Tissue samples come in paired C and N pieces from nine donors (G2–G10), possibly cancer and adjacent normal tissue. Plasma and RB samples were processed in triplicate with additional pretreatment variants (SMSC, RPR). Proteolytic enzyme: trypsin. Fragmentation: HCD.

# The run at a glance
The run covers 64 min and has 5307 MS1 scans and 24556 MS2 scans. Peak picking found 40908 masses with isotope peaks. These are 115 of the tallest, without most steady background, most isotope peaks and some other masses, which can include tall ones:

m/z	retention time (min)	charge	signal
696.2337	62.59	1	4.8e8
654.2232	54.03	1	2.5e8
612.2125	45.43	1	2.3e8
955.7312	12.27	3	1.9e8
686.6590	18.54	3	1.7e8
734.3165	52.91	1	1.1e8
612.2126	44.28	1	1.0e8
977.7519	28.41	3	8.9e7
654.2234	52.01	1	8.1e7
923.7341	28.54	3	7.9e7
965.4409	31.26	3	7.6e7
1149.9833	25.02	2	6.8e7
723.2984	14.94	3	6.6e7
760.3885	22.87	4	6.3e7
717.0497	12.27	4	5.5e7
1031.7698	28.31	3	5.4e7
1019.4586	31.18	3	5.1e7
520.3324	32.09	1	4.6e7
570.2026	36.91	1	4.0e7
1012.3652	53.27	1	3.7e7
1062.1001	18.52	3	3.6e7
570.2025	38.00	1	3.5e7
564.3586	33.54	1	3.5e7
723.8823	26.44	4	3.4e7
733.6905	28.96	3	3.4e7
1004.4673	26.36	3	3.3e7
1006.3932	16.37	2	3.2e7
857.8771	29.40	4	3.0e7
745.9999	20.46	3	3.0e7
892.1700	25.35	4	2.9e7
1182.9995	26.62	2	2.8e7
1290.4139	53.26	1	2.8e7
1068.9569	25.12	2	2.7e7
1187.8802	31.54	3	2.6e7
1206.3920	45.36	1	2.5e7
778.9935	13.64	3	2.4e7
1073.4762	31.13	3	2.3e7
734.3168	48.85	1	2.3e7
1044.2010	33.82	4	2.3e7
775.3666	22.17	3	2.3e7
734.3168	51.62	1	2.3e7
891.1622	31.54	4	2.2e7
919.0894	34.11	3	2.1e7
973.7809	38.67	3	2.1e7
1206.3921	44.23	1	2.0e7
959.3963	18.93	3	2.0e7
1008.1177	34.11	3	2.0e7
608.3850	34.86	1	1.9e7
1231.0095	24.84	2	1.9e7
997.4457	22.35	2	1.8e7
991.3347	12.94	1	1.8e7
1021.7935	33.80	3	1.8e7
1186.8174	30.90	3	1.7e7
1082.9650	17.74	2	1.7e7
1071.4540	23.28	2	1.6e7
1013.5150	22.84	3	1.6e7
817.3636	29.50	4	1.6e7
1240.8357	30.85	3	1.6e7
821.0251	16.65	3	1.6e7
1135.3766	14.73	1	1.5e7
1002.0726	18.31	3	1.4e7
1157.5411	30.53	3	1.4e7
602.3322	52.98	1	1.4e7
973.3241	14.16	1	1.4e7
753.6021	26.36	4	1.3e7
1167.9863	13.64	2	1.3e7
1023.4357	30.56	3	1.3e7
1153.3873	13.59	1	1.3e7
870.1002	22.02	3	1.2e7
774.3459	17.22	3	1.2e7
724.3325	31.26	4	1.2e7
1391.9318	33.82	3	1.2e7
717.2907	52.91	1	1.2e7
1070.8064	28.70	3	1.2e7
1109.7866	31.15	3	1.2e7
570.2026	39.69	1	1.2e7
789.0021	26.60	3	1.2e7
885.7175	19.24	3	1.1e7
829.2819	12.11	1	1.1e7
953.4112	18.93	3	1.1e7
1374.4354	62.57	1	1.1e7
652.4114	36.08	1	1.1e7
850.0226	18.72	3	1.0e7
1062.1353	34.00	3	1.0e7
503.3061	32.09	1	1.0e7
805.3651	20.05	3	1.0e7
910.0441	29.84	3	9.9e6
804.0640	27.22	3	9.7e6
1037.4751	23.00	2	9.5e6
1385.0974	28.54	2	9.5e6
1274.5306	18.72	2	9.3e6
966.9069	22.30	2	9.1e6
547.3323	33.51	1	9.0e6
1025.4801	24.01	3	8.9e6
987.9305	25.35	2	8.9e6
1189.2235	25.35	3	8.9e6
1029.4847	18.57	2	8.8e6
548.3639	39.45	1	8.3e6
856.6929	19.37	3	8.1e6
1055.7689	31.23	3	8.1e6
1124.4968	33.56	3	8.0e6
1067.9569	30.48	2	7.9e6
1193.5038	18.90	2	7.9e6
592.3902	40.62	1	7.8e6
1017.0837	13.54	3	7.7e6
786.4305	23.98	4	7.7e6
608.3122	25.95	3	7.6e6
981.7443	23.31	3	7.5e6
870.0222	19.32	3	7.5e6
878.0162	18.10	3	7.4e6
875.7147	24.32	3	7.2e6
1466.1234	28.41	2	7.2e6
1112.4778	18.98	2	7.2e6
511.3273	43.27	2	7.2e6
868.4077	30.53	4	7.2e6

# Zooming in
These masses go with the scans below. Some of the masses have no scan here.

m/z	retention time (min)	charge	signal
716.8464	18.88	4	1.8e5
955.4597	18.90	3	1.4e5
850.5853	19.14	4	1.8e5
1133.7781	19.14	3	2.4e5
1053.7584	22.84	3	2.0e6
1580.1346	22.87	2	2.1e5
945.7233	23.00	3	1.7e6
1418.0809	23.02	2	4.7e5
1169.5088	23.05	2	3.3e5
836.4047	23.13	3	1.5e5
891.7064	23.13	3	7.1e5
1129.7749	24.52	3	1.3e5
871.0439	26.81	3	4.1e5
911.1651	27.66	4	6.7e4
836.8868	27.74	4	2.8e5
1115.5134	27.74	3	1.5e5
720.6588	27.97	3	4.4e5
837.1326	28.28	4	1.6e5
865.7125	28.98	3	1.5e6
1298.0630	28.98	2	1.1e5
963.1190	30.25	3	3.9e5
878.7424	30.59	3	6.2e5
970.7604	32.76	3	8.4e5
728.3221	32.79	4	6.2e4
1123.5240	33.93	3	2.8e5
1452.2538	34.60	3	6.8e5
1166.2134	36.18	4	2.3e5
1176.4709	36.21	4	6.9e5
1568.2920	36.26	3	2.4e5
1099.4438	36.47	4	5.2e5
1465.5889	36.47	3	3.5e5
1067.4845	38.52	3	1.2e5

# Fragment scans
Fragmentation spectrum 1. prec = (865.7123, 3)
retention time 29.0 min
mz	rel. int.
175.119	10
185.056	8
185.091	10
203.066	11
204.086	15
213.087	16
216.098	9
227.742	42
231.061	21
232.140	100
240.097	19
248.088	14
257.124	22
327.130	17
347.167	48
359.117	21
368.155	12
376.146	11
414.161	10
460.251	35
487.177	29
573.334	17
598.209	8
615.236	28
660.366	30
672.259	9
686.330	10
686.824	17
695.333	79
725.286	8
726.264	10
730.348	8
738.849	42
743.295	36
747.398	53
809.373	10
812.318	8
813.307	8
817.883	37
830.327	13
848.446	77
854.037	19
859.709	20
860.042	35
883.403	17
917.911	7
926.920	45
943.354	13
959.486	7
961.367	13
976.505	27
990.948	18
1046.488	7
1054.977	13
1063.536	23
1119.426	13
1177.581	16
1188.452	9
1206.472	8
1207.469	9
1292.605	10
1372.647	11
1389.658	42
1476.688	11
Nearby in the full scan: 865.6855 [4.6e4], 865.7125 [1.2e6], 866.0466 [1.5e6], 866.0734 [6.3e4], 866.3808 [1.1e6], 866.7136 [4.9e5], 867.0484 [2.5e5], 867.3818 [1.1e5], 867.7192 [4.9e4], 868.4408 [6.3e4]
Peptide candidates:
  DDQQQGASMGTSPDNSQTSSLIDGR, 0.99
Annotated peaks: 175.119 (y1); 185.091 (int SP); 203.066 (a2); 213.087 (int PD); 216.098 (int SQ); 231.061 (b2); 232.140 (y2); 257.124 (int QQ); 327.130 (int PDN); 347.167 (y3); 359.117 (b3); 414.161 (int SPDN); 460.251 (y4); 487.177 (b4); 573.334 (y5); 598.209 (b5-NH3); 615.236 (b5); 660.366 (y6); 672.259 (b6); 686.330 (y13-H2O 2+); 686.824 (y13-NH3 2+); 695.333 (y13 2+); 725.286 (b7-H2O); 726.264 (b7-NH3); 738.849 (y14 2+); 743.295 (b7); 747.398 (y7); 809.373 (y16-NH3 2+); 812.318 (b8-H2O); 813.307 (b8-NH3); 817.883 (y16 2+); 830.327 (b8); 848.446 (y8); 859.709 (precursor-H2O 3+); 860.042 (precursor-NH3 3+); 883.403 (y17 2+); 917.911 (y18-H2O 2+); 926.920 (y18 2+); 943.354 (b9-H2O); 959.486 (y9-NH3); 961.367 (b9); 976.505 (y9); 990.948 (y20 2+); 1054.977 (y21 2+); 1063.536 (y10); 1119.426 (b11); 1177.581 (y11); 1188.452 (b12-H2O); 1206.472 (b12); 1207.469 (b12 13C); 1292.605 (y12); 1389.658 (y13); 1476.688 (y14)

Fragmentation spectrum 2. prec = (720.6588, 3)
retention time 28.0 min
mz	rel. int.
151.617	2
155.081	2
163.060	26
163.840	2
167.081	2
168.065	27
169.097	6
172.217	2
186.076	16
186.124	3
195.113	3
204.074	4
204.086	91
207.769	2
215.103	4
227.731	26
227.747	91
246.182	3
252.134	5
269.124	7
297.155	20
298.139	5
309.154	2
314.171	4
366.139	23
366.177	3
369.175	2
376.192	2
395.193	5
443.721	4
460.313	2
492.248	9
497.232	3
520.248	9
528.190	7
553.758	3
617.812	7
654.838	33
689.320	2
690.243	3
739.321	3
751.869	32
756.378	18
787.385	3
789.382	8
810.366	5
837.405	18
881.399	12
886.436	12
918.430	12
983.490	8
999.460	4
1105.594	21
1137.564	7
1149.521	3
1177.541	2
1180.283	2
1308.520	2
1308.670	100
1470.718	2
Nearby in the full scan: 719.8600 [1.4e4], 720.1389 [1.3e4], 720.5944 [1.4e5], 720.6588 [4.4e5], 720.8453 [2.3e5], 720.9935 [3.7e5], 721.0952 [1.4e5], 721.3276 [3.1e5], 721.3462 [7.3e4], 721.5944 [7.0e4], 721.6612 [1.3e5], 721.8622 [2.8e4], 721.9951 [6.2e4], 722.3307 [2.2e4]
Peptide candidates:
  VDVM(ox)N(HexNAc2Hex3Fuc1)STLVK, 0.90
Annotated peaks: 168.065 (HexNAc-2H2O oxonium); 186.076 (HexNAc-H2O oxonium); 204.086 (HexNAc oxonium); 215.103 (b2); 246.182 (y2); 314.171 (b3); 366.139 (HexHexNAc oxonium); 460.313 (y4); 528.190 (Hex2HexNAc oxonium); 837.405 (Y2+Fuc 2+); 1470.718 (Y1+Fuc)

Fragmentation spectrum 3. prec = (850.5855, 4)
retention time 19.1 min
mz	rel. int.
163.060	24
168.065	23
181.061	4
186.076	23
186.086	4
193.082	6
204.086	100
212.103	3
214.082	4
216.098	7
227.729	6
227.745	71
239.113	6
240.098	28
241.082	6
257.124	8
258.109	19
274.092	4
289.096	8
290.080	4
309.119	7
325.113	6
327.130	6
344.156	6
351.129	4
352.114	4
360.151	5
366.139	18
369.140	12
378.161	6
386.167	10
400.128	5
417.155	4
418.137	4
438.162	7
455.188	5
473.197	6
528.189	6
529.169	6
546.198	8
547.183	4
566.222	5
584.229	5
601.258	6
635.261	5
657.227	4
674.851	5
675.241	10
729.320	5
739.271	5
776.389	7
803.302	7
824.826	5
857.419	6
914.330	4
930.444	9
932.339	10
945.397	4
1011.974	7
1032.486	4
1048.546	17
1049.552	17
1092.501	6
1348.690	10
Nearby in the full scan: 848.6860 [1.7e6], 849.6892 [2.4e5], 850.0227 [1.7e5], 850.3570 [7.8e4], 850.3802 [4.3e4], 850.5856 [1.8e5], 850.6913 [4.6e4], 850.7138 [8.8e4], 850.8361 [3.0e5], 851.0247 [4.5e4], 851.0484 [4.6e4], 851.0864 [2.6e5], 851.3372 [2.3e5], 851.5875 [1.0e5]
Peptide candidates:
  EQEC(cam)QQEC(cam)QQESQQESQQESQQEQQGSS, 0.90
Annotated peaks: 193.082 (y2); 240.098 (b2-H2O); 241.082 (b2-NH3); 258.109 (b2); 360.151 (y4-H2O); 369.140 (b3-H2O); 378.161 (y4); 529.169 (b4-H2O); 547.183 (b4); 635.261 (y6); 657.227 (b5-H2O); 675.241 (b5); 803.302 (b6); 914.330 (b7-H2O); 932.339 (b7)

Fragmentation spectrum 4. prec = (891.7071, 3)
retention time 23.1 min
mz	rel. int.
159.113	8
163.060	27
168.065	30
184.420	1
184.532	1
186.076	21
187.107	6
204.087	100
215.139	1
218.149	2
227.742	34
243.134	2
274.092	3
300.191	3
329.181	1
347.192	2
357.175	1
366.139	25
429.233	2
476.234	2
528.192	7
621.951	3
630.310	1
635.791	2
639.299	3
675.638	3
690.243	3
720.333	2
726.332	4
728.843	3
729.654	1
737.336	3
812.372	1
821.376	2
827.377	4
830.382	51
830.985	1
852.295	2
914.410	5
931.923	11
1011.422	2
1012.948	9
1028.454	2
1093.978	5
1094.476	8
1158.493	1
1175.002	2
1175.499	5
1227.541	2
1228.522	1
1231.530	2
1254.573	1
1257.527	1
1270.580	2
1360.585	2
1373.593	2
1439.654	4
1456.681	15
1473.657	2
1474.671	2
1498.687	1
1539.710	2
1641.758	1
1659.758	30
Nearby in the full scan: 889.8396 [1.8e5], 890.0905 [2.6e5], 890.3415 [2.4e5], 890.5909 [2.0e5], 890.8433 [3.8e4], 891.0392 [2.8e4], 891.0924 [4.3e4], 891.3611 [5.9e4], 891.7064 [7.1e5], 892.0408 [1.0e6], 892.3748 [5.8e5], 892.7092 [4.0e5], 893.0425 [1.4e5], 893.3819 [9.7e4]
Peptide candidates:
  SVLEN(HexNAc2Hex5)STSYEEAK, 0.90
Annotated peaks: 159.113 (a2); 168.065 (HexNAc-2H2O oxonium); 186.076 (HexNAc-H2O oxonium); 187.107 (b2); 204.087 (HexNAc oxonium); 215.139 (int LE-CO); 218.149 (y2); 243.134 (int LE); 300.191 (b3); 329.181 (y3-H2O); 347.192 (y3); 357.175 (int LEN); 366.139 (HexHexNAc oxonium); 429.233 (b4); 476.234 (y4); 528.192 (Hex2HexNAc oxonium); 630.310 (b6); 635.791 (y11 2+); 639.299 (y5); 675.638 (Y3 3+); 726.332 (y6); 728.843 (Y0 2+); 729.654 (Y4 3+); 827.377 (y7); 830.382 (Y1 2+); 914.410 (y8); 931.923 (Y2 2+); 1011.422 (y9-NH3); 1012.948 (Y3 2+); 1028.454 (y9); 1093.978 (Y4 2+); 1094.476 (Y4 2+ 13C); 1175.002 (Y5 2+); 1270.580 (y11); 1456.681 (Y0); 1659.758 (Y1)

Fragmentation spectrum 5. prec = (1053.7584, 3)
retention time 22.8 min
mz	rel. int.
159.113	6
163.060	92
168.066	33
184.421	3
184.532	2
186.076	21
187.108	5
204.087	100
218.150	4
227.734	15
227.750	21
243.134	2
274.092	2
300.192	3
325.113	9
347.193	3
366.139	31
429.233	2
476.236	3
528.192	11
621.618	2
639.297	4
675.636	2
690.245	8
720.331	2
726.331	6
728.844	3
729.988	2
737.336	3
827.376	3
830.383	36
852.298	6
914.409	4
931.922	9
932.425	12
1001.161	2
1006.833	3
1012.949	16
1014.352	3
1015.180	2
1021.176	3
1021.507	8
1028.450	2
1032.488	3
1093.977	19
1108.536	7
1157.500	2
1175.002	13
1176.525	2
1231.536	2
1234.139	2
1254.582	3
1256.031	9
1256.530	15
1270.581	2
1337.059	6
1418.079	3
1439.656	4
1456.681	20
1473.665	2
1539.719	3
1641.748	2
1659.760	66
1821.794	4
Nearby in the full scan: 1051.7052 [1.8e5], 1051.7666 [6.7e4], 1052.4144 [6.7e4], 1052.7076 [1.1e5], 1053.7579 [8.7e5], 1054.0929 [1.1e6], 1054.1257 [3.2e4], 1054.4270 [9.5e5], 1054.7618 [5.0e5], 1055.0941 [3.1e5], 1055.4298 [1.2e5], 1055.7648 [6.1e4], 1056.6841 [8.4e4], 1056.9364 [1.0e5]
Peptide candidates:
  SVLEN(HexNAc2Hex8)STSYEEAK, 0.90
Annotated peaks: 159.113 (a2); 168.066 (HexNAc-2H2O oxonium); 186.076 (HexNAc-H2O oxonium); 187.108 (b2); 204.087 (HexNAc oxonium); 218.150 (y2); 243.134 (int LE); 300.192 (b3); 347.193 (y3); 366.139 (HexHexNAc oxonium); 429.233 (b4); 476.236 (y4); 528.192 (Hex2HexNAc oxonium); 621.618 (Y2 3+); 639.297 (y5); 675.636 (Y3 3+); 726.331 (y6); 728.844 (Y0 2+); 827.376 (y7); 830.383 (Y1 2+); 914.409 (y8); 931.922 (Y2 2+); 932.425 (Y2 2+ 13C); 1012.949 (Y3 2+); 1028.450 (y9); 1093.977 (Y4 2+); 1157.500 (y10); 1175.002 (Y5 2+); 1270.581 (y11); 1456.681 (Y0); 1659.760 (Y1)

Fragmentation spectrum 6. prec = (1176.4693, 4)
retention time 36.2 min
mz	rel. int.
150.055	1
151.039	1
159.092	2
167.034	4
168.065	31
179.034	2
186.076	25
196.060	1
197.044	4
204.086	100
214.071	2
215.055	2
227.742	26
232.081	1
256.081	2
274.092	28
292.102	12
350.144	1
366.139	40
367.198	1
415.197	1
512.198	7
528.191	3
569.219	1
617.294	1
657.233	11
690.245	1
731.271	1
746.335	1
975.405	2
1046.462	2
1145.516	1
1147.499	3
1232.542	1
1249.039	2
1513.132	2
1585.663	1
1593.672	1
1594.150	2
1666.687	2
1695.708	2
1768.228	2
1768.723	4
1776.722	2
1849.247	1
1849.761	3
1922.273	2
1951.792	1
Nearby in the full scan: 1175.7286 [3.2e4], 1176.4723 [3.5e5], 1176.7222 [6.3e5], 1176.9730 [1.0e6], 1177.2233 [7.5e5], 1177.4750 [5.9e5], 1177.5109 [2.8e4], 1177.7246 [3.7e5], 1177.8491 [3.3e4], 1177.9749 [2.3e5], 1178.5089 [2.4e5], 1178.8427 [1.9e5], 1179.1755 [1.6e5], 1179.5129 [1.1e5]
Peptide candidates:
  LDWLGNC(cam)SGLNDESYGYK carrying about 2612 Da of N-glycan of unsettled composition, 0.90
Annotated peaks: 159.092 (imm. W); 168.065 (HexNAc-2H2O oxonium); 186.076 (HexNAc-H2O oxonium); 204.086 (HexNAc oxonium); 274.092 (NeuAc-H2O oxonium); 292.102 (NeuAc oxonium); 366.139 (HexHexNAc oxonium); 367.198 (y3); 415.197 (b3); 512.198 (HexHexNAcFuc oxonium); 528.191 (Hex2HexNAc oxonium); 617.294 (y5); 657.233 (HexHexNAcNeuAc oxonium); 746.335 (y6); 975.405 (y8); 1145.516 (y10); 1147.499 (Y1 2+); 1232.542 (y11); 1249.039 (Y2 2+)

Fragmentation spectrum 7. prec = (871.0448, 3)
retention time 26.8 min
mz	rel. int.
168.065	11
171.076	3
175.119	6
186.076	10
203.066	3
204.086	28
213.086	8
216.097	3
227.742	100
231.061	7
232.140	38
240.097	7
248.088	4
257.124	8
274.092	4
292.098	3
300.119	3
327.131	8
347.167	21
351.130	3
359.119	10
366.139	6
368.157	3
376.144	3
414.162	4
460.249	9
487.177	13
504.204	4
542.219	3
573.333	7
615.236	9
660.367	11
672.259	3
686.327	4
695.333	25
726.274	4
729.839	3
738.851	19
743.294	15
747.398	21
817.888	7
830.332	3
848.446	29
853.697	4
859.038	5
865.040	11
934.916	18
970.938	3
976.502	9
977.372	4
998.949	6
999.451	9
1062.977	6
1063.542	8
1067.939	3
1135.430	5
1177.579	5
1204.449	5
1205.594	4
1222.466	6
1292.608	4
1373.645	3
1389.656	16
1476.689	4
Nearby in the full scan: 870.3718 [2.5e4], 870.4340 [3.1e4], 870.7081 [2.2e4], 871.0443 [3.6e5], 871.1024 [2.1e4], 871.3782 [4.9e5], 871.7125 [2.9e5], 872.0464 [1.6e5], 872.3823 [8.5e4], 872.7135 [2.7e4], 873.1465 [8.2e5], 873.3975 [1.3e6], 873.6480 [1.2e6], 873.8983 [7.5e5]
Compared with scan 1, this peptide measures about 16.00 Da heavier. The peaks in common include that scan's y10, y11, y12, y13, y13 2+, y14, y14 2+ and y16 2+. Moved by the same mass, divided by the ion's charge: that scan's b11 to 1135.430, b12 to 1222.466, y18 2+ to 934.916, y20 2+ to 998.949, y21 2+ to 1062.977.
Peptide candidates:
  DDQQQGASM(ox)GTSPDNSQTSSLIDGR, 0.99
Annotated peaks: 175.119 (y1); 203.066 (a2); 213.086 (int PD); 216.097 (int SQ); 231.061 (b2); 232.140 (y2); 257.124 (int QQ); 292.098 (int SM(ox)G); 300.119 (int SPD); 327.131 (int PDN); 347.167 (y3); 359.119 (b3); 414.162 (int SPDN); 460.249 (y4); 487.177 (b4); 542.219 (int PDNSQ); 573.333 (y5); 615.236 (b5); 660.367 (y6); 672.259 (b6); 686.327 (y13-H2O 2+); 695.333 (y13 2+); 726.274 (b7-NH3); 729.839 (y14-H2O 2+); 738.851 (y14 2+); 743.294 (b7); 747.398 (y7); 817.888 (y16 2+); 830.332 (b8); 848.446 (y8); 865.040 (precursor-H2O 3+); 934.916 (y18 2+); 976.502 (y9); 998.949 (y20 2+); 999.451 (y20 2+ 13C); 1062.977 (y21 2+); 1063.542 (y10); 1135.430 (b11); 1177.579 (y11); 1204.449 (b12-H2O); 1222.466 (b12); 1292.608 (y12); 1389.656 (y13); 1476.689 (y14)

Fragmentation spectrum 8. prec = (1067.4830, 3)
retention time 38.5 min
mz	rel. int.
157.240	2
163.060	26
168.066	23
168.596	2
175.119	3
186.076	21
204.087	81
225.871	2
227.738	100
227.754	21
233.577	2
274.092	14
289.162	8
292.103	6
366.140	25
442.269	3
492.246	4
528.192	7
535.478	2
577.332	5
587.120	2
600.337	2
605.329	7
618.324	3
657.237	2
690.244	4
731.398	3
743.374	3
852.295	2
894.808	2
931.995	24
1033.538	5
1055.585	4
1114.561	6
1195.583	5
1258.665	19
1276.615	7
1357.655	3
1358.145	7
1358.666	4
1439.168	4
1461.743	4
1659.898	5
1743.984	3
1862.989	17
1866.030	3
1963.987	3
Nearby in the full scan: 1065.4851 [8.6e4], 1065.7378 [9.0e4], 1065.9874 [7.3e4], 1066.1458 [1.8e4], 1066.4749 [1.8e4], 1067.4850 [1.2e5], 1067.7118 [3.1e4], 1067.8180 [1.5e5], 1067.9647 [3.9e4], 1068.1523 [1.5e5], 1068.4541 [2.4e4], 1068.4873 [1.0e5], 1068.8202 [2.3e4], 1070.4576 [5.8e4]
Peptide candidates:
  LAYSGIPLNLTLDNR, glycosylated (about 1541 Da of glycan, composition uncertain), 0.90
Annotated peaks: 168.066 (HexNAc-2H2O oxonium); 175.119 (y1); 186.076 (HexNAc-H2O oxonium); 204.087 (HexNAc oxonium); 289.162 (y2); 366.140 (HexHexNAc oxonium); 442.269 (int LNLT); 492.246 (b5); 528.192 (Hex2HexNAc oxonium); 577.332 (a6); 605.329 (b6); 618.324 (y5); 731.398 (y6); 743.374 (Y3 3+); 931.995 (Y1 2+); 1033.538 (Y2 2+); 1055.585 (y9); 1114.561 (Y3 2+); 1195.583 (Y4 2+); 1276.615 (Y5 2+); 1659.898 (Y0); 1862.989 (Y1)

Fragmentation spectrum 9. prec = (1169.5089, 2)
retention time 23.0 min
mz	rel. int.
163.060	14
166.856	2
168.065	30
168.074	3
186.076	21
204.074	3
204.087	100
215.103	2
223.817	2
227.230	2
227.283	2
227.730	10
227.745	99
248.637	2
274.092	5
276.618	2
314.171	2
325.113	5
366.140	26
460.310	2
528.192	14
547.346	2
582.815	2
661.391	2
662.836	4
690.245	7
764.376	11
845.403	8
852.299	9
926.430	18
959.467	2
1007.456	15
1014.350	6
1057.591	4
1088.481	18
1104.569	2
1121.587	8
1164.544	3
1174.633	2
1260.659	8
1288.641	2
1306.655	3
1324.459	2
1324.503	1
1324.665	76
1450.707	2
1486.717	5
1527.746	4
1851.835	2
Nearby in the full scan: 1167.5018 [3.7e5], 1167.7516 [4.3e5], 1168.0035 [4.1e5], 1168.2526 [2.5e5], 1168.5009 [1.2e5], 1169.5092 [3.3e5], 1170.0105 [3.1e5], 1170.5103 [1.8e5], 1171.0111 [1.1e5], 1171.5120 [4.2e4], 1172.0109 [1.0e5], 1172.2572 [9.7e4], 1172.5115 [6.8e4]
Peptide candidates:
  VDVM(ox)N(HexNAc2Hex5)STLVK, 0.90
Annotated peaks: 168.065 (HexNAc-2H2O oxonium); 186.076 (HexNAc-H2O oxonium); 204.087 (HexNAc oxonium); 215.103 (b2); 314.171 (b3); 366.140 (HexHexNAc oxonium); 460.310 (y4); 528.192 (Hex2HexNAc oxonium); 547.346 (y5); 661.391 (y6); 662.836 (Y1 2+); 764.376 (Y2 2+); 845.403 (Y3 2+); 926.430 (Y4 2+); 1007.456 (Y5 2+); 1121.587 (Y0); 1324.665 (Y1); 1527.746 (Y2)

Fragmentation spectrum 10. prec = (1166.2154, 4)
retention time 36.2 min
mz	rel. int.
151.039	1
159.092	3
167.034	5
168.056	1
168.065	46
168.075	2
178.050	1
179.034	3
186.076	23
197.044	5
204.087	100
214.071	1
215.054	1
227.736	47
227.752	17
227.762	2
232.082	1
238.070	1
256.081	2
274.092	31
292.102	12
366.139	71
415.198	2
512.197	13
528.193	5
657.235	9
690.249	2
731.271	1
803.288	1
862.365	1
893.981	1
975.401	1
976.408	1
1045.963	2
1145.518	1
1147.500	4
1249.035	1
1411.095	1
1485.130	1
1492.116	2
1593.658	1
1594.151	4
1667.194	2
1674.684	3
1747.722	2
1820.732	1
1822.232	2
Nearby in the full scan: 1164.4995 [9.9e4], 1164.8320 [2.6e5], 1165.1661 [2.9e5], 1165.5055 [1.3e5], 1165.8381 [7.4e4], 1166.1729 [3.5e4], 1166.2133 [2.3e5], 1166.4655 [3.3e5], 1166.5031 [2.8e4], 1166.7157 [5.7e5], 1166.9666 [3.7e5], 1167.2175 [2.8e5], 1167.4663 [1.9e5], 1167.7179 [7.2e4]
Peptide candidates: unknown

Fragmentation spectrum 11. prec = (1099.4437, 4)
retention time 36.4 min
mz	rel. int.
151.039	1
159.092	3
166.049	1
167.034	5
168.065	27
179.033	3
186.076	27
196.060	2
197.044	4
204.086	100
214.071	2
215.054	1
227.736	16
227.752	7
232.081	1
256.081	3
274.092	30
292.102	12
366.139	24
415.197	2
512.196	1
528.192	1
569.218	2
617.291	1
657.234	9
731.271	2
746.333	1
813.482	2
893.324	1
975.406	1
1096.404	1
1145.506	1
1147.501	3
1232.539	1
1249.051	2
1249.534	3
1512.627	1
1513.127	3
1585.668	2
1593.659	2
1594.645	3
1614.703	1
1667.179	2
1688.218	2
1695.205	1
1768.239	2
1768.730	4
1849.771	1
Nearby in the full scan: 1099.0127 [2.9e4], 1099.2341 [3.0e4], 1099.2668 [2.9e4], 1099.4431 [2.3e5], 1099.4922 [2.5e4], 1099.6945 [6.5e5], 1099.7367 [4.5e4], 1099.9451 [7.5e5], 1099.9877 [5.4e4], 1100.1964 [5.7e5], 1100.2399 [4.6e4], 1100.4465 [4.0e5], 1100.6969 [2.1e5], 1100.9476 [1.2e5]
Peptide candidates: no confident match

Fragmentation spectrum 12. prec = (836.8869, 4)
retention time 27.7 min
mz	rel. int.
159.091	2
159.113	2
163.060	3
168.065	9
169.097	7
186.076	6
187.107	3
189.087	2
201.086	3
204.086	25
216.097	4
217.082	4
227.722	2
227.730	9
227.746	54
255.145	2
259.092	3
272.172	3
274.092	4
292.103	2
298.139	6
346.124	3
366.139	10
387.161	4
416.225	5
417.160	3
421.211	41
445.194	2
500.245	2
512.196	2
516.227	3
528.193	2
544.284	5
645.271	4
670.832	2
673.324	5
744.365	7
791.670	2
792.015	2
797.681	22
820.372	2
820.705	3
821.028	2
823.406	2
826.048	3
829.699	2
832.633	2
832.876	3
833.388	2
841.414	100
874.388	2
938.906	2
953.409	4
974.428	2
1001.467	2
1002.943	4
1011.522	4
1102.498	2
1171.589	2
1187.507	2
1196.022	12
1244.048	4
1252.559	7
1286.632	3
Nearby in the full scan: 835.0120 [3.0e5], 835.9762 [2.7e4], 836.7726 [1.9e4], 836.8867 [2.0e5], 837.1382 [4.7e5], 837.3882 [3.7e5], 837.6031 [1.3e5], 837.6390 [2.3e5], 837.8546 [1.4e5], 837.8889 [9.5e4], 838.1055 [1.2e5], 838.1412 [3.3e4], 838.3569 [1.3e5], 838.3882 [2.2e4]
Peptide candidates:
  VSEEAESQQWDTSKGDQVSQNGLPAEQGSPR, 0.90
Annotated peaks: 159.091 (imm. W); 159.113 (a2); 169.097 (b2-H2O); 187.107 (b2); 189.087 (int TS); 201.086 (int EA); 216.097 (int SQ); 217.082 (int SE); 255.145 (y2-NH3); 259.092 (int EE); 272.172 (y2); 298.139 (b3-H2O); 346.124 (int SEE); 387.161 (int SQNG); 416.225 (y4); 417.160 (int SEEA); 421.211 (y8 2+); 445.194 (b4); 516.227 (b5); 544.284 (y5); 645.271 (b6); 670.832 (y13 2+); 673.324 (y6); 744.365 (y7); 823.406 (y8-H2O); 832.633 (precursor-NH3 4+); 833.388 (y16-NH3 2+); 841.414 (y8); 953.409 (b17 2+); 1002.943 (b18 2+); 1011.522 (y10); 1187.507 (b22-NH3 2+); 1196.022 (b22 2+); 1244.048 (b23-NH3 2+); 1252.559 (b23 2+)

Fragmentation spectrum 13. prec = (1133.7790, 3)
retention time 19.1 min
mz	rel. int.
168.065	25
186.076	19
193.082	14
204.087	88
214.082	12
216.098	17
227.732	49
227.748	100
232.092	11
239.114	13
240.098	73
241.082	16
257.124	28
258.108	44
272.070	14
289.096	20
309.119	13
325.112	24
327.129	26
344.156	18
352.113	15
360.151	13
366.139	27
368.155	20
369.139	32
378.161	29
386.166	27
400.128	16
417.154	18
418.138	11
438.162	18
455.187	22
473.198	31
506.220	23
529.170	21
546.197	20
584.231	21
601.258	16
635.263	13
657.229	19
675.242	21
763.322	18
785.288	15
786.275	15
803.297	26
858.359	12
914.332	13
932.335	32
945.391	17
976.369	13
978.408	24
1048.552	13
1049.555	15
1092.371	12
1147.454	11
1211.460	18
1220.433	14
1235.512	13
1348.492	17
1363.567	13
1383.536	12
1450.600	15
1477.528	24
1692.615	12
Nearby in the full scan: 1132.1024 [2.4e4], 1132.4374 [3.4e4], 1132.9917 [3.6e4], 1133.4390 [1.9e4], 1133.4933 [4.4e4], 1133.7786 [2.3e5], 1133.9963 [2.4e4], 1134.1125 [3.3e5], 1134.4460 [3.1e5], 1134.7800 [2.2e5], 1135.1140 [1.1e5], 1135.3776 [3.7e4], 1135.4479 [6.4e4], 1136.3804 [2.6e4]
The same neutral mass as scan 3, at another charge and at about the same time. Shared peaks include scan 3's b2, b5, b6, b7, y2, y4 and y6.
Peptide candidates:
  EQEC(cam)QQEC(cam)QQESQQESQQESQQEQQGSS, 0.99
Annotated peaks: 193.082 (y2); 216.098 (int SQ); 232.092 (y3-H2O); 240.098 (b2-H2O); 241.082 (b2-NH3); 257.124 (int QQ); 258.108 (b2); 289.096 (int C(cam)Q); 344.156 (int SQQ); 360.151 (y4-H2O); 368.155 (int QQE-H2O); 369.139 (b3-H2O); 378.161 (y4); 386.166 (int QQE); 400.128 (int QEC(cam)-H2O); 417.154 (int C(cam)QQ); 418.138 (int QEC(cam)); 473.198 (int QQES); 506.220 (y5); 529.170 (b4-H2O); 546.197 (int QEC(cam)Q); 635.263 (y6); 657.229 (b5-H2O); 675.242 (b5); 763.322 (y7); 785.288 (b6-H2O); 786.275 (b6-NH3); 803.297 (b6); 914.332 (b7-H2O); 932.335 (b7); 978.408 (y9); 1092.371 (b8); 1220.433 (b9); 1235.512 (y11); 1348.492 (b10); 1363.567 (y12); 1450.600 (y13); 1477.528 (b11); 1692.615 (b13)

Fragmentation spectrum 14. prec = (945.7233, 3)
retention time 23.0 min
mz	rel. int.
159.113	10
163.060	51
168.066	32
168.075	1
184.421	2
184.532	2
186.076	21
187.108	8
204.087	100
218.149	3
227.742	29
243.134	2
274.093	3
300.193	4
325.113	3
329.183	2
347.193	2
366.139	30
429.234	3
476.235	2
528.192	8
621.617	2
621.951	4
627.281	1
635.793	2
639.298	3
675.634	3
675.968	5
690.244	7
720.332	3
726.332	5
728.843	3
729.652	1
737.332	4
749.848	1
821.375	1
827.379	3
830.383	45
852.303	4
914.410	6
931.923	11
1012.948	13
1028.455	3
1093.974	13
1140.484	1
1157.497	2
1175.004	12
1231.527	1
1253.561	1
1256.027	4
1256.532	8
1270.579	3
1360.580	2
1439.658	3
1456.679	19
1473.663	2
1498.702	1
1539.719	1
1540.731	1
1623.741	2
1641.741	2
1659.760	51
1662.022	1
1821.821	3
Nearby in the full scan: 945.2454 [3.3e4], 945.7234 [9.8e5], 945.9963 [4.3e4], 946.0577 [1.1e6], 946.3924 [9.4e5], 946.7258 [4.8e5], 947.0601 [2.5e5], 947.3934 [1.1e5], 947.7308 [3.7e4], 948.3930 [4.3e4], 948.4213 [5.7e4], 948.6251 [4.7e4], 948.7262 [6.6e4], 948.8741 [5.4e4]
Peptide candidates:
  SVLEN(HexNAc2Hex6)STSYEEAK, 0.90
Annotated peaks: 159.113 (a2); 168.066 (HexNAc-2H2O oxonium); 186.076 (HexNAc-H2O oxonium); 187.108 (b2); 204.087 (HexNAc oxonium); 218.149 (y2); 243.134 (int LE); 300.193 (b3); 329.183 (y3-H2O); 347.193 (y3); 366.139 (HexHexNAc oxonium); 429.234 (b4); 476.235 (y4); 528.192 (Hex2HexNAc oxonium); 621.617 (Y2 3+); 621.951 (Y2 3+ 13C); 627.281 (y11-NH3 2+); 635.793 (y11 2+); 639.298 (y5); 675.634 (Y3 3+); 675.968 (Y3 3+ 13C); 726.332 (y6); 728.843 (Y0 2+); 729.652 (Y4 3+); 827.379 (y7); 830.383 (Y1 2+); 914.410 (y8); 931.923 (Y2 2+); 1012.948 (Y3 2+); 1028.455 (y9); 1093.974 (Y4 2+); 1157.497 (y10); 1175.004 (Y5 2+); 1253.561 (y11-NH3); 1270.579 (y11); 1456.679 (Y0); 1659.760 (Y1)

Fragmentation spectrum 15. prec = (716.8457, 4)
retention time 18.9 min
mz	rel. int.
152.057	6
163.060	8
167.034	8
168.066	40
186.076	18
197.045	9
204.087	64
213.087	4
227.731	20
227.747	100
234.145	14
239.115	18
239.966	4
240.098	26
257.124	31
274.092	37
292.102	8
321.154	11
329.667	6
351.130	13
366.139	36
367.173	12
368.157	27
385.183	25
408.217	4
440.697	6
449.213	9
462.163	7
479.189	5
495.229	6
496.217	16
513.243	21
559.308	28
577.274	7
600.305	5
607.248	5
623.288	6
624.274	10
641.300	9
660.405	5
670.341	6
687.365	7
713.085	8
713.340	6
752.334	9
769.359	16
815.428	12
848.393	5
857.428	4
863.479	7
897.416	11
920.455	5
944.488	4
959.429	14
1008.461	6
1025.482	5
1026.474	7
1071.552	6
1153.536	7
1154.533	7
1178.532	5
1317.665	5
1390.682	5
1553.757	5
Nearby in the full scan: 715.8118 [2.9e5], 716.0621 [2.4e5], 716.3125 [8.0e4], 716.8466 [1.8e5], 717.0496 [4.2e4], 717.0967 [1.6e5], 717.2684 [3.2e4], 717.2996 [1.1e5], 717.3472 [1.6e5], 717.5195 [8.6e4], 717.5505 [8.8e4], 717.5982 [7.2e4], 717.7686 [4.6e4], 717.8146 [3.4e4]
Peptide candidates:
  QQQQQQQQQQQQQQQQQQPDLSK, 0.99
Annotated peaks: 213.087 (int PD); 234.145 (y2); 239.115 (b2-H2O); 240.098 (b2-NH3); 257.124 (b2); 367.173 (b3-H2O); 368.157 (b3-NH3); 385.183 (b3); 408.217 (y7 2+); 495.229 (b4-H2O); 496.217 (b4-NH3); 513.243 (b4); 559.308 (y5); 600.305 (y10 2+); 623.288 (b5-H2O); 624.274 (b5-NH3); 641.300 (b5); 670.341 (y6-NH3); 687.365 (y6); 752.334 (b6-NH3); 769.359 (b6); 815.428 (y7); 897.416 (b7); 920.455 (y15 2+); 1025.482 (b8); 1071.552 (y9); 1153.536 (b9); 1154.533 (b9 13C)

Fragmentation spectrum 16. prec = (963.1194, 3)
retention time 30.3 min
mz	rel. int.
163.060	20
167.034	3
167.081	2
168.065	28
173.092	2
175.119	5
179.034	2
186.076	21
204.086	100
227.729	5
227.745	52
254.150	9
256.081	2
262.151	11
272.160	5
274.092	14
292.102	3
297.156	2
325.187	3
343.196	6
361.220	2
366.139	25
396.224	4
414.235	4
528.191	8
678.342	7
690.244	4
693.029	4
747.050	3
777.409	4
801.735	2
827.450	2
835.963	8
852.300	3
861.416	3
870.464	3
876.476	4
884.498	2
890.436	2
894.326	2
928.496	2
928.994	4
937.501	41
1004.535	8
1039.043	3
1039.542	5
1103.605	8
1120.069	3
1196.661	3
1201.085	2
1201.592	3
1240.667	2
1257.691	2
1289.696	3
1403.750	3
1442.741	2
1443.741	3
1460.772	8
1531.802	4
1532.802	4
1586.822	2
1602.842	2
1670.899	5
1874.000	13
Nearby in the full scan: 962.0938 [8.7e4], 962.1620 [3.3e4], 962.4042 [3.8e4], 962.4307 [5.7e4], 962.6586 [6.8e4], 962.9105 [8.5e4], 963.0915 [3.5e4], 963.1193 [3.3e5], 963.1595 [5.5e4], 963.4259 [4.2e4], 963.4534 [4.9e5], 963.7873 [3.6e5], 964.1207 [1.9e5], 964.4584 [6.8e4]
Peptide candidates:
  ATVAAGNSVVQVVNVSR plus an N-glycan near 1216 Da; its composition is open, 0.90
Annotated peaks: 168.065 (HexNAc-2H2O oxonium); 173.092 (b2); 175.119 (y1); 186.076 (HexNAc-H2O oxonium); 204.086 (HexNAc oxonium); 254.150 (b3-H2O); 262.151 (y2); 272.160 (b3); 325.187 (b4-H2O); 343.196 (b4); 361.220 (y3); 366.139 (HexHexNAc oxonium); 396.224 (b5-H2O); 414.235 (b5); 528.191 (Hex2HexNAc oxonium); 693.029 (Y2 3+); 747.050 (Y3 3+); 835.963 (Y0 2+); 870.464 (b10); 937.501 (Y1 2+); 1039.043 (Y2 2+); 1039.542 (Y2 2+ 13C); 1120.069 (Y3 2+); 1196.661 (b13); 1201.085 (Y4 2+); 1201.592 (Y4 2+ 13C); 1240.667 (y12-NH3); 1257.691 (y12); 1874.000 (Y1)

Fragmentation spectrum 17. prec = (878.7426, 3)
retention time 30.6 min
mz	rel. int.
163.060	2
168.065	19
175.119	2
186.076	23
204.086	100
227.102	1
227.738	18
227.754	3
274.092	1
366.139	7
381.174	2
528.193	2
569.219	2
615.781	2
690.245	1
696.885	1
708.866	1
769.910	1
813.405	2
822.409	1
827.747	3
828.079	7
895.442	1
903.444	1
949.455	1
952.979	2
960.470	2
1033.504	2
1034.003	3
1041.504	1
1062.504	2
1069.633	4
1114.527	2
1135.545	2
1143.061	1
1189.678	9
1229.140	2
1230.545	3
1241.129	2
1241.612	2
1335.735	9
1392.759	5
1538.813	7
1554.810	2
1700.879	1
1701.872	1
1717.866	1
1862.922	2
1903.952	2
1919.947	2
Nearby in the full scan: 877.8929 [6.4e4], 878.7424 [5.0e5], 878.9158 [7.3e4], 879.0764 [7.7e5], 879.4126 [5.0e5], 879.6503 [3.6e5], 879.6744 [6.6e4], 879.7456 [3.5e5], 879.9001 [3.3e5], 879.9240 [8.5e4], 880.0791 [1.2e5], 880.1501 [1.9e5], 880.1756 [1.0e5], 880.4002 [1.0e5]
Peptide candidates: no peptide assigned

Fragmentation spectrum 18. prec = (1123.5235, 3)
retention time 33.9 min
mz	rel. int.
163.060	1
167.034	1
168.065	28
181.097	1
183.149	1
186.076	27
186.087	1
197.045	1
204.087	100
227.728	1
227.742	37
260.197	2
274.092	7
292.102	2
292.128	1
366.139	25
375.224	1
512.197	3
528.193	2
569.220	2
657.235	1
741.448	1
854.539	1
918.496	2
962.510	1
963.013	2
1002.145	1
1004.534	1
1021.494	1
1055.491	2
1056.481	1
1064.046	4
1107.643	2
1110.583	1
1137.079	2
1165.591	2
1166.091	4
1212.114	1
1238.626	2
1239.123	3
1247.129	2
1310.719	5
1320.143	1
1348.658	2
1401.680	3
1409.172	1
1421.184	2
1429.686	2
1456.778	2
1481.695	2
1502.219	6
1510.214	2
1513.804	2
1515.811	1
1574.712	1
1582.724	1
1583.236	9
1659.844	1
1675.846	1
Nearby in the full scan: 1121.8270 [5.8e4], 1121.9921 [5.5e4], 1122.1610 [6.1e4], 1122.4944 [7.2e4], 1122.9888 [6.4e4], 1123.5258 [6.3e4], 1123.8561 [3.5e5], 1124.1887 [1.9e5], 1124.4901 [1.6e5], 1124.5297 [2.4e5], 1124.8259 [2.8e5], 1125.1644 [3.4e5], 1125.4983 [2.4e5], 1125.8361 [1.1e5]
Peptide candidates:
  YQPINSTHELGPLVDLK with an N-glycan of about 1445 Da, composition not settled, 0.90
Annotated peaks: 168.065 (HexNAc-2H2O oxonium); 186.076 (HexNAc-H2O oxonium); 204.087 (HexNAc oxonium); 260.197 (y2); 292.128 (b2); 366.139 (HexHexNAc oxonium); 375.224 (y3); 512.197 (HexHexNAcFuc oxonium); 528.193 (Hex2HexNAc oxonium); 741.448 (y7); 854.539 (y8); 962.510 (Y0 2+); 963.013 (Y0 2+ 13C); 1064.046 (Y1 2+); 1137.079 (Y1+Fuc 2+); 1165.591 (Y2 2+); 1166.091 (Y2 2+ 13C); 1238.626 (Y2+Fuc 2+); 1239.123 (Y2+Fuc 2+ 13C)

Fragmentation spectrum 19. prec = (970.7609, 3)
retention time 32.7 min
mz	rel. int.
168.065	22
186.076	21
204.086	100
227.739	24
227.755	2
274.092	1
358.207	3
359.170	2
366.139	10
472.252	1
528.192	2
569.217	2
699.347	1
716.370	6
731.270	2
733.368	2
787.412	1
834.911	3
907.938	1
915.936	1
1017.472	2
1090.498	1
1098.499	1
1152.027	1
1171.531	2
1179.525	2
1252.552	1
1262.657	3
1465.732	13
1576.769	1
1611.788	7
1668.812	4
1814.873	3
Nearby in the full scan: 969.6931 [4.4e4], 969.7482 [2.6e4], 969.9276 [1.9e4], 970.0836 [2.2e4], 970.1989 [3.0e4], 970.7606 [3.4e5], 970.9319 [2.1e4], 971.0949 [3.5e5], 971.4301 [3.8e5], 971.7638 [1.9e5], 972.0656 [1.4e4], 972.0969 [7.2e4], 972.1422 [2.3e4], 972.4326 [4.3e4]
Peptide candidates:
  IN(HexNAc5Hex3Fuc1)FTAPFNPNK, 0.90
Annotated peaks: 168.065 (HexNAc-2H2O oxonium); 186.076 (HexNAc-H2O oxonium); 204.086 (HexNAc oxonium); 358.207 (y3); 359.170 (int PFN); 366.139 (HexHexNAc oxonium); 472.252 (y4); 528.192 (Hex2HexNAc oxonium); 699.347 (y6-NH3); 716.370 (y6); 733.368 (Y1 2+); 787.412 (y7); 834.911 (Y2 2+); 907.938 (Y2+Fuc 2+); 915.936 (Y3 2+); 1262.657 (Y0); 1465.732 (Y1); 1611.788 (Y1+Fuc); 1668.812 (Y2); 1814.873 (Y2+Fuc)

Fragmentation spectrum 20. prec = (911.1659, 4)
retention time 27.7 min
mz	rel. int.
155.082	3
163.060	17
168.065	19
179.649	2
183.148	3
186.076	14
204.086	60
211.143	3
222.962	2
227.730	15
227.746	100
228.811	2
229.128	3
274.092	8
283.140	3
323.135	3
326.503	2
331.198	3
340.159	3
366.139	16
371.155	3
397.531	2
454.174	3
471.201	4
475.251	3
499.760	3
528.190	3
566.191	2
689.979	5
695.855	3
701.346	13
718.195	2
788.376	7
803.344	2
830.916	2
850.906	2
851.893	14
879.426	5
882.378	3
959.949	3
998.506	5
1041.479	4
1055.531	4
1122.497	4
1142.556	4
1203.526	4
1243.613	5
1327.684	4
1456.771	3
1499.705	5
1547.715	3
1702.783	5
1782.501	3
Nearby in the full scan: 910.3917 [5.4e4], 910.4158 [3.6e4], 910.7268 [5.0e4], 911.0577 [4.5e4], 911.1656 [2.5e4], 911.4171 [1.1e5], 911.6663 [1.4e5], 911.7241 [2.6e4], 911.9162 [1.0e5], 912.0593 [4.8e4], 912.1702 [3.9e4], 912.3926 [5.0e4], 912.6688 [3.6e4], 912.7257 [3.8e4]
Peptide candidates:
  GPGQMTTNADTDGDSYKDKTESVTSGPLSPEGSPSK, 0.90
Annotated peaks: 155.082 (b2); 229.128 (y5-H2O 2+); 323.135 (b4-NH3); 331.198 (y3); 340.159 (b4); 454.174 (b5-NH3); 471.201 (b5); 475.251 (y5); 499.760 (y10 2+); 701.346 (y7); 788.376 (y8); 998.506 (y10); 1055.531 (y11); 1142.556 (y12); 1243.613 (y13)

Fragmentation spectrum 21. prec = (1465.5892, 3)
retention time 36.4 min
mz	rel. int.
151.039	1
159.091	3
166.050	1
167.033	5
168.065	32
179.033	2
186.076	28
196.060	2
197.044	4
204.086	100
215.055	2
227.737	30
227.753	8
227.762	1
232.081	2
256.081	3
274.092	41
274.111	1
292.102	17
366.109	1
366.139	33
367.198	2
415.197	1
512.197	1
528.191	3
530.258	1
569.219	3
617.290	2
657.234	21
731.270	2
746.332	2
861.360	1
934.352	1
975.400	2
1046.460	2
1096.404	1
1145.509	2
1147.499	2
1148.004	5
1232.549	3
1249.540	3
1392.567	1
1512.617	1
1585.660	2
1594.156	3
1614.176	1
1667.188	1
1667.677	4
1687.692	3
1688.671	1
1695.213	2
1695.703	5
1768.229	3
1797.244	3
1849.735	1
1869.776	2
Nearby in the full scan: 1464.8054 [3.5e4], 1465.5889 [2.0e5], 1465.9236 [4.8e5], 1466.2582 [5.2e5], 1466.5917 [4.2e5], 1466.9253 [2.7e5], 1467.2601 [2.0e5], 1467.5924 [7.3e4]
Peptide candidates: none found

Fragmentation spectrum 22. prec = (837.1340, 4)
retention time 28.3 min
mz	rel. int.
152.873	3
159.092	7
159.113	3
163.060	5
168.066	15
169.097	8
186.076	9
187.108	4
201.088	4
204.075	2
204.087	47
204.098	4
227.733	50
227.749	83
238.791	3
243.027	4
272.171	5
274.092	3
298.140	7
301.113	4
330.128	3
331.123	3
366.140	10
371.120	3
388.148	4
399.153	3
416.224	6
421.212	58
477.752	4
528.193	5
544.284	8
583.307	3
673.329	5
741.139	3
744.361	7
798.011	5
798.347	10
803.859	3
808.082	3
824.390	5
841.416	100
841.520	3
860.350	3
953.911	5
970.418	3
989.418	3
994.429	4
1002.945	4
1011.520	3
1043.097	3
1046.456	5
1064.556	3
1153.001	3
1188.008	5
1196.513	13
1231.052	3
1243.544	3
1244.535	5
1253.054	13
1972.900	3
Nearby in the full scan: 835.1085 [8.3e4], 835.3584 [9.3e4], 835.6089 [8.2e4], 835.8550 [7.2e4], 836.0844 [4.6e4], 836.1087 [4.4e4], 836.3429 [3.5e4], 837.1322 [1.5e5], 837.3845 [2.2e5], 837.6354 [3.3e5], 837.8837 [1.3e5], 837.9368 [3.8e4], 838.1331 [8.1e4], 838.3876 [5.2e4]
Against scan 12, this peptide measures about 0.99 Da heavier. The peaks in common include that scan's y2, y4, y5, y6, y7, y8, y8 2+ and y10. Moved by the same mass, divided by the ion's charge: scan 12's b22 2+ to 1196.513, b23 2+ to 1253.054.
Peptide candidates:
  VSEEAESQQWDTSKGDQVSQN(deam)GLPAEQGSPR, 0.85
Annotated peaks: 159.092 (imm. W); 159.113 (a2); 169.097 (b2-H2O); 187.108 (b2); 201.088 (int EA); 272.171 (y2); 298.140 (b3-H2O); 301.113 (int GDQ); 330.128 (int EEA); 331.123 (int SQN(deam)); 388.148 (int SQN(deam)G); 416.224 (y4); 421.212 (y8 2+); 477.752 (y9 2+); 544.284 (y5); 673.329 (y6); 744.361 (y7); 824.390 (y8-NH3); 841.416 (y8); 970.418 (b9-H2O); 994.429 (b18-NH3 2+); 1002.945 (b18 2+); 1011.520 (y10); 1046.456 (b19 2+); 1188.008 (b22-NH3 2+); 1196.513 (b22 2+); 1244.535 (b23-NH3 2+); 1253.054 (b23 2+)

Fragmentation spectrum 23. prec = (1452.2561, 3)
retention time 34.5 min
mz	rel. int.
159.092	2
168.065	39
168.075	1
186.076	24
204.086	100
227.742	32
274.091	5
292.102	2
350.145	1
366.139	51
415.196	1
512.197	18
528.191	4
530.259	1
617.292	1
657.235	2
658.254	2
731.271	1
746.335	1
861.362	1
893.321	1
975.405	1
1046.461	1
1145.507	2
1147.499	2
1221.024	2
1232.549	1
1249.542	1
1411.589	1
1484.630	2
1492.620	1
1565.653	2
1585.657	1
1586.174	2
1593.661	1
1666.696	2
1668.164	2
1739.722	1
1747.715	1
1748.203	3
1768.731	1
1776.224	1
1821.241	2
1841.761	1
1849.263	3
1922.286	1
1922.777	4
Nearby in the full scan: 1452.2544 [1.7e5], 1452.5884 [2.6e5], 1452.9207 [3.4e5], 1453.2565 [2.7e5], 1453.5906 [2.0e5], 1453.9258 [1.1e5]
Peptide candidates: no confident match

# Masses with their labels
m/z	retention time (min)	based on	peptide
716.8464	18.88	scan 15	QQQQQQQQQQQQQQQQQQPDLSK
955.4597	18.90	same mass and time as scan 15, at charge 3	QQQQQQQQQQQQQQQQQQPDLSK
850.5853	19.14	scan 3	EQEC(cam)QQEC(cam)QQESQQESQQESQQEQQGSS
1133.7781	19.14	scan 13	EQEC(cam)QQEC(cam)QQESQQESQQESQQEQQGSS
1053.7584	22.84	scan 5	SVLEN(HexNAc2Hex8)STSYEEAK
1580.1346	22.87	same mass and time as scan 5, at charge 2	SVLEN(HexNAc2Hex8)STSYEEAK
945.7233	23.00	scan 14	SVLEN(HexNAc2Hex6)STSYEEAK
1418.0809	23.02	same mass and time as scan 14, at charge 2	SVLEN(HexNAc2Hex6)STSYEEAK
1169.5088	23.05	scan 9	VDVM(ox)N(HexNAc2Hex5)STLVK
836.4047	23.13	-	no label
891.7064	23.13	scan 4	SVLEN(HexNAc2Hex5)STSYEEAK
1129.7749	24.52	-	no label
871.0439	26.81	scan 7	DDQQQGASM(ox)GTSPDNSQTSSLIDGR
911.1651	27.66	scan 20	GPGQMTTNADTDGDSYKDKTESVTSGPLSPEGSPSK
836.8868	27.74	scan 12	VSEEAESQQWDTSKGDQVSQNGLPAEQGSPR
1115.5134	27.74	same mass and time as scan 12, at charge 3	VSEEAESQQWDTSKGDQVSQNGLPAEQGSPR
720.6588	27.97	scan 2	VDVM(ox)N(HexNAc2Hex3Fuc1)STLVK
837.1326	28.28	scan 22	VSEEAESQQWDTSKGDQVSQN(deam)GLPAEQGSPR
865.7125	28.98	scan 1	DDQQQGASMGTSPDNSQTSSLIDGR
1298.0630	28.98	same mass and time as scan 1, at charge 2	DDQQQGASMGTSPDNSQTSSLIDGR
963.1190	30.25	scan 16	ATVAAGNSVVQVVNVSR carrying about 1216 Da of N-glycan of unsettled composition
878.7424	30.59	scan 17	no label
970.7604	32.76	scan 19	IN(HexNAc5Hex3Fuc1)FTAPFNPNK
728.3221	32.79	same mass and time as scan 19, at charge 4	IN(HexNAc5Hex3Fuc1)FTAPFNPNK
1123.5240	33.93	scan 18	YQPINSTHELGPLVDLK, glycosylated (about 1445 Da of glycan, composition uncertain)
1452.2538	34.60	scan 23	no label
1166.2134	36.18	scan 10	no label
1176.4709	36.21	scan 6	LDWLGNC(cam)SGLNDESYGYK with an N-glycan of about 2612 Da, composition not settled
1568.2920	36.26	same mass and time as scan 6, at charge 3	LDWLGNC(cam)SGLNDESYGYK carrying about 2612 Da of N-glycan of unsettled composition
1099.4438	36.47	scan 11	no label
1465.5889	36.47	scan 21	no label
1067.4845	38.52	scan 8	LAYSGIPLNLTLDNR with an N-glycan of about 1541 Da, composition not settled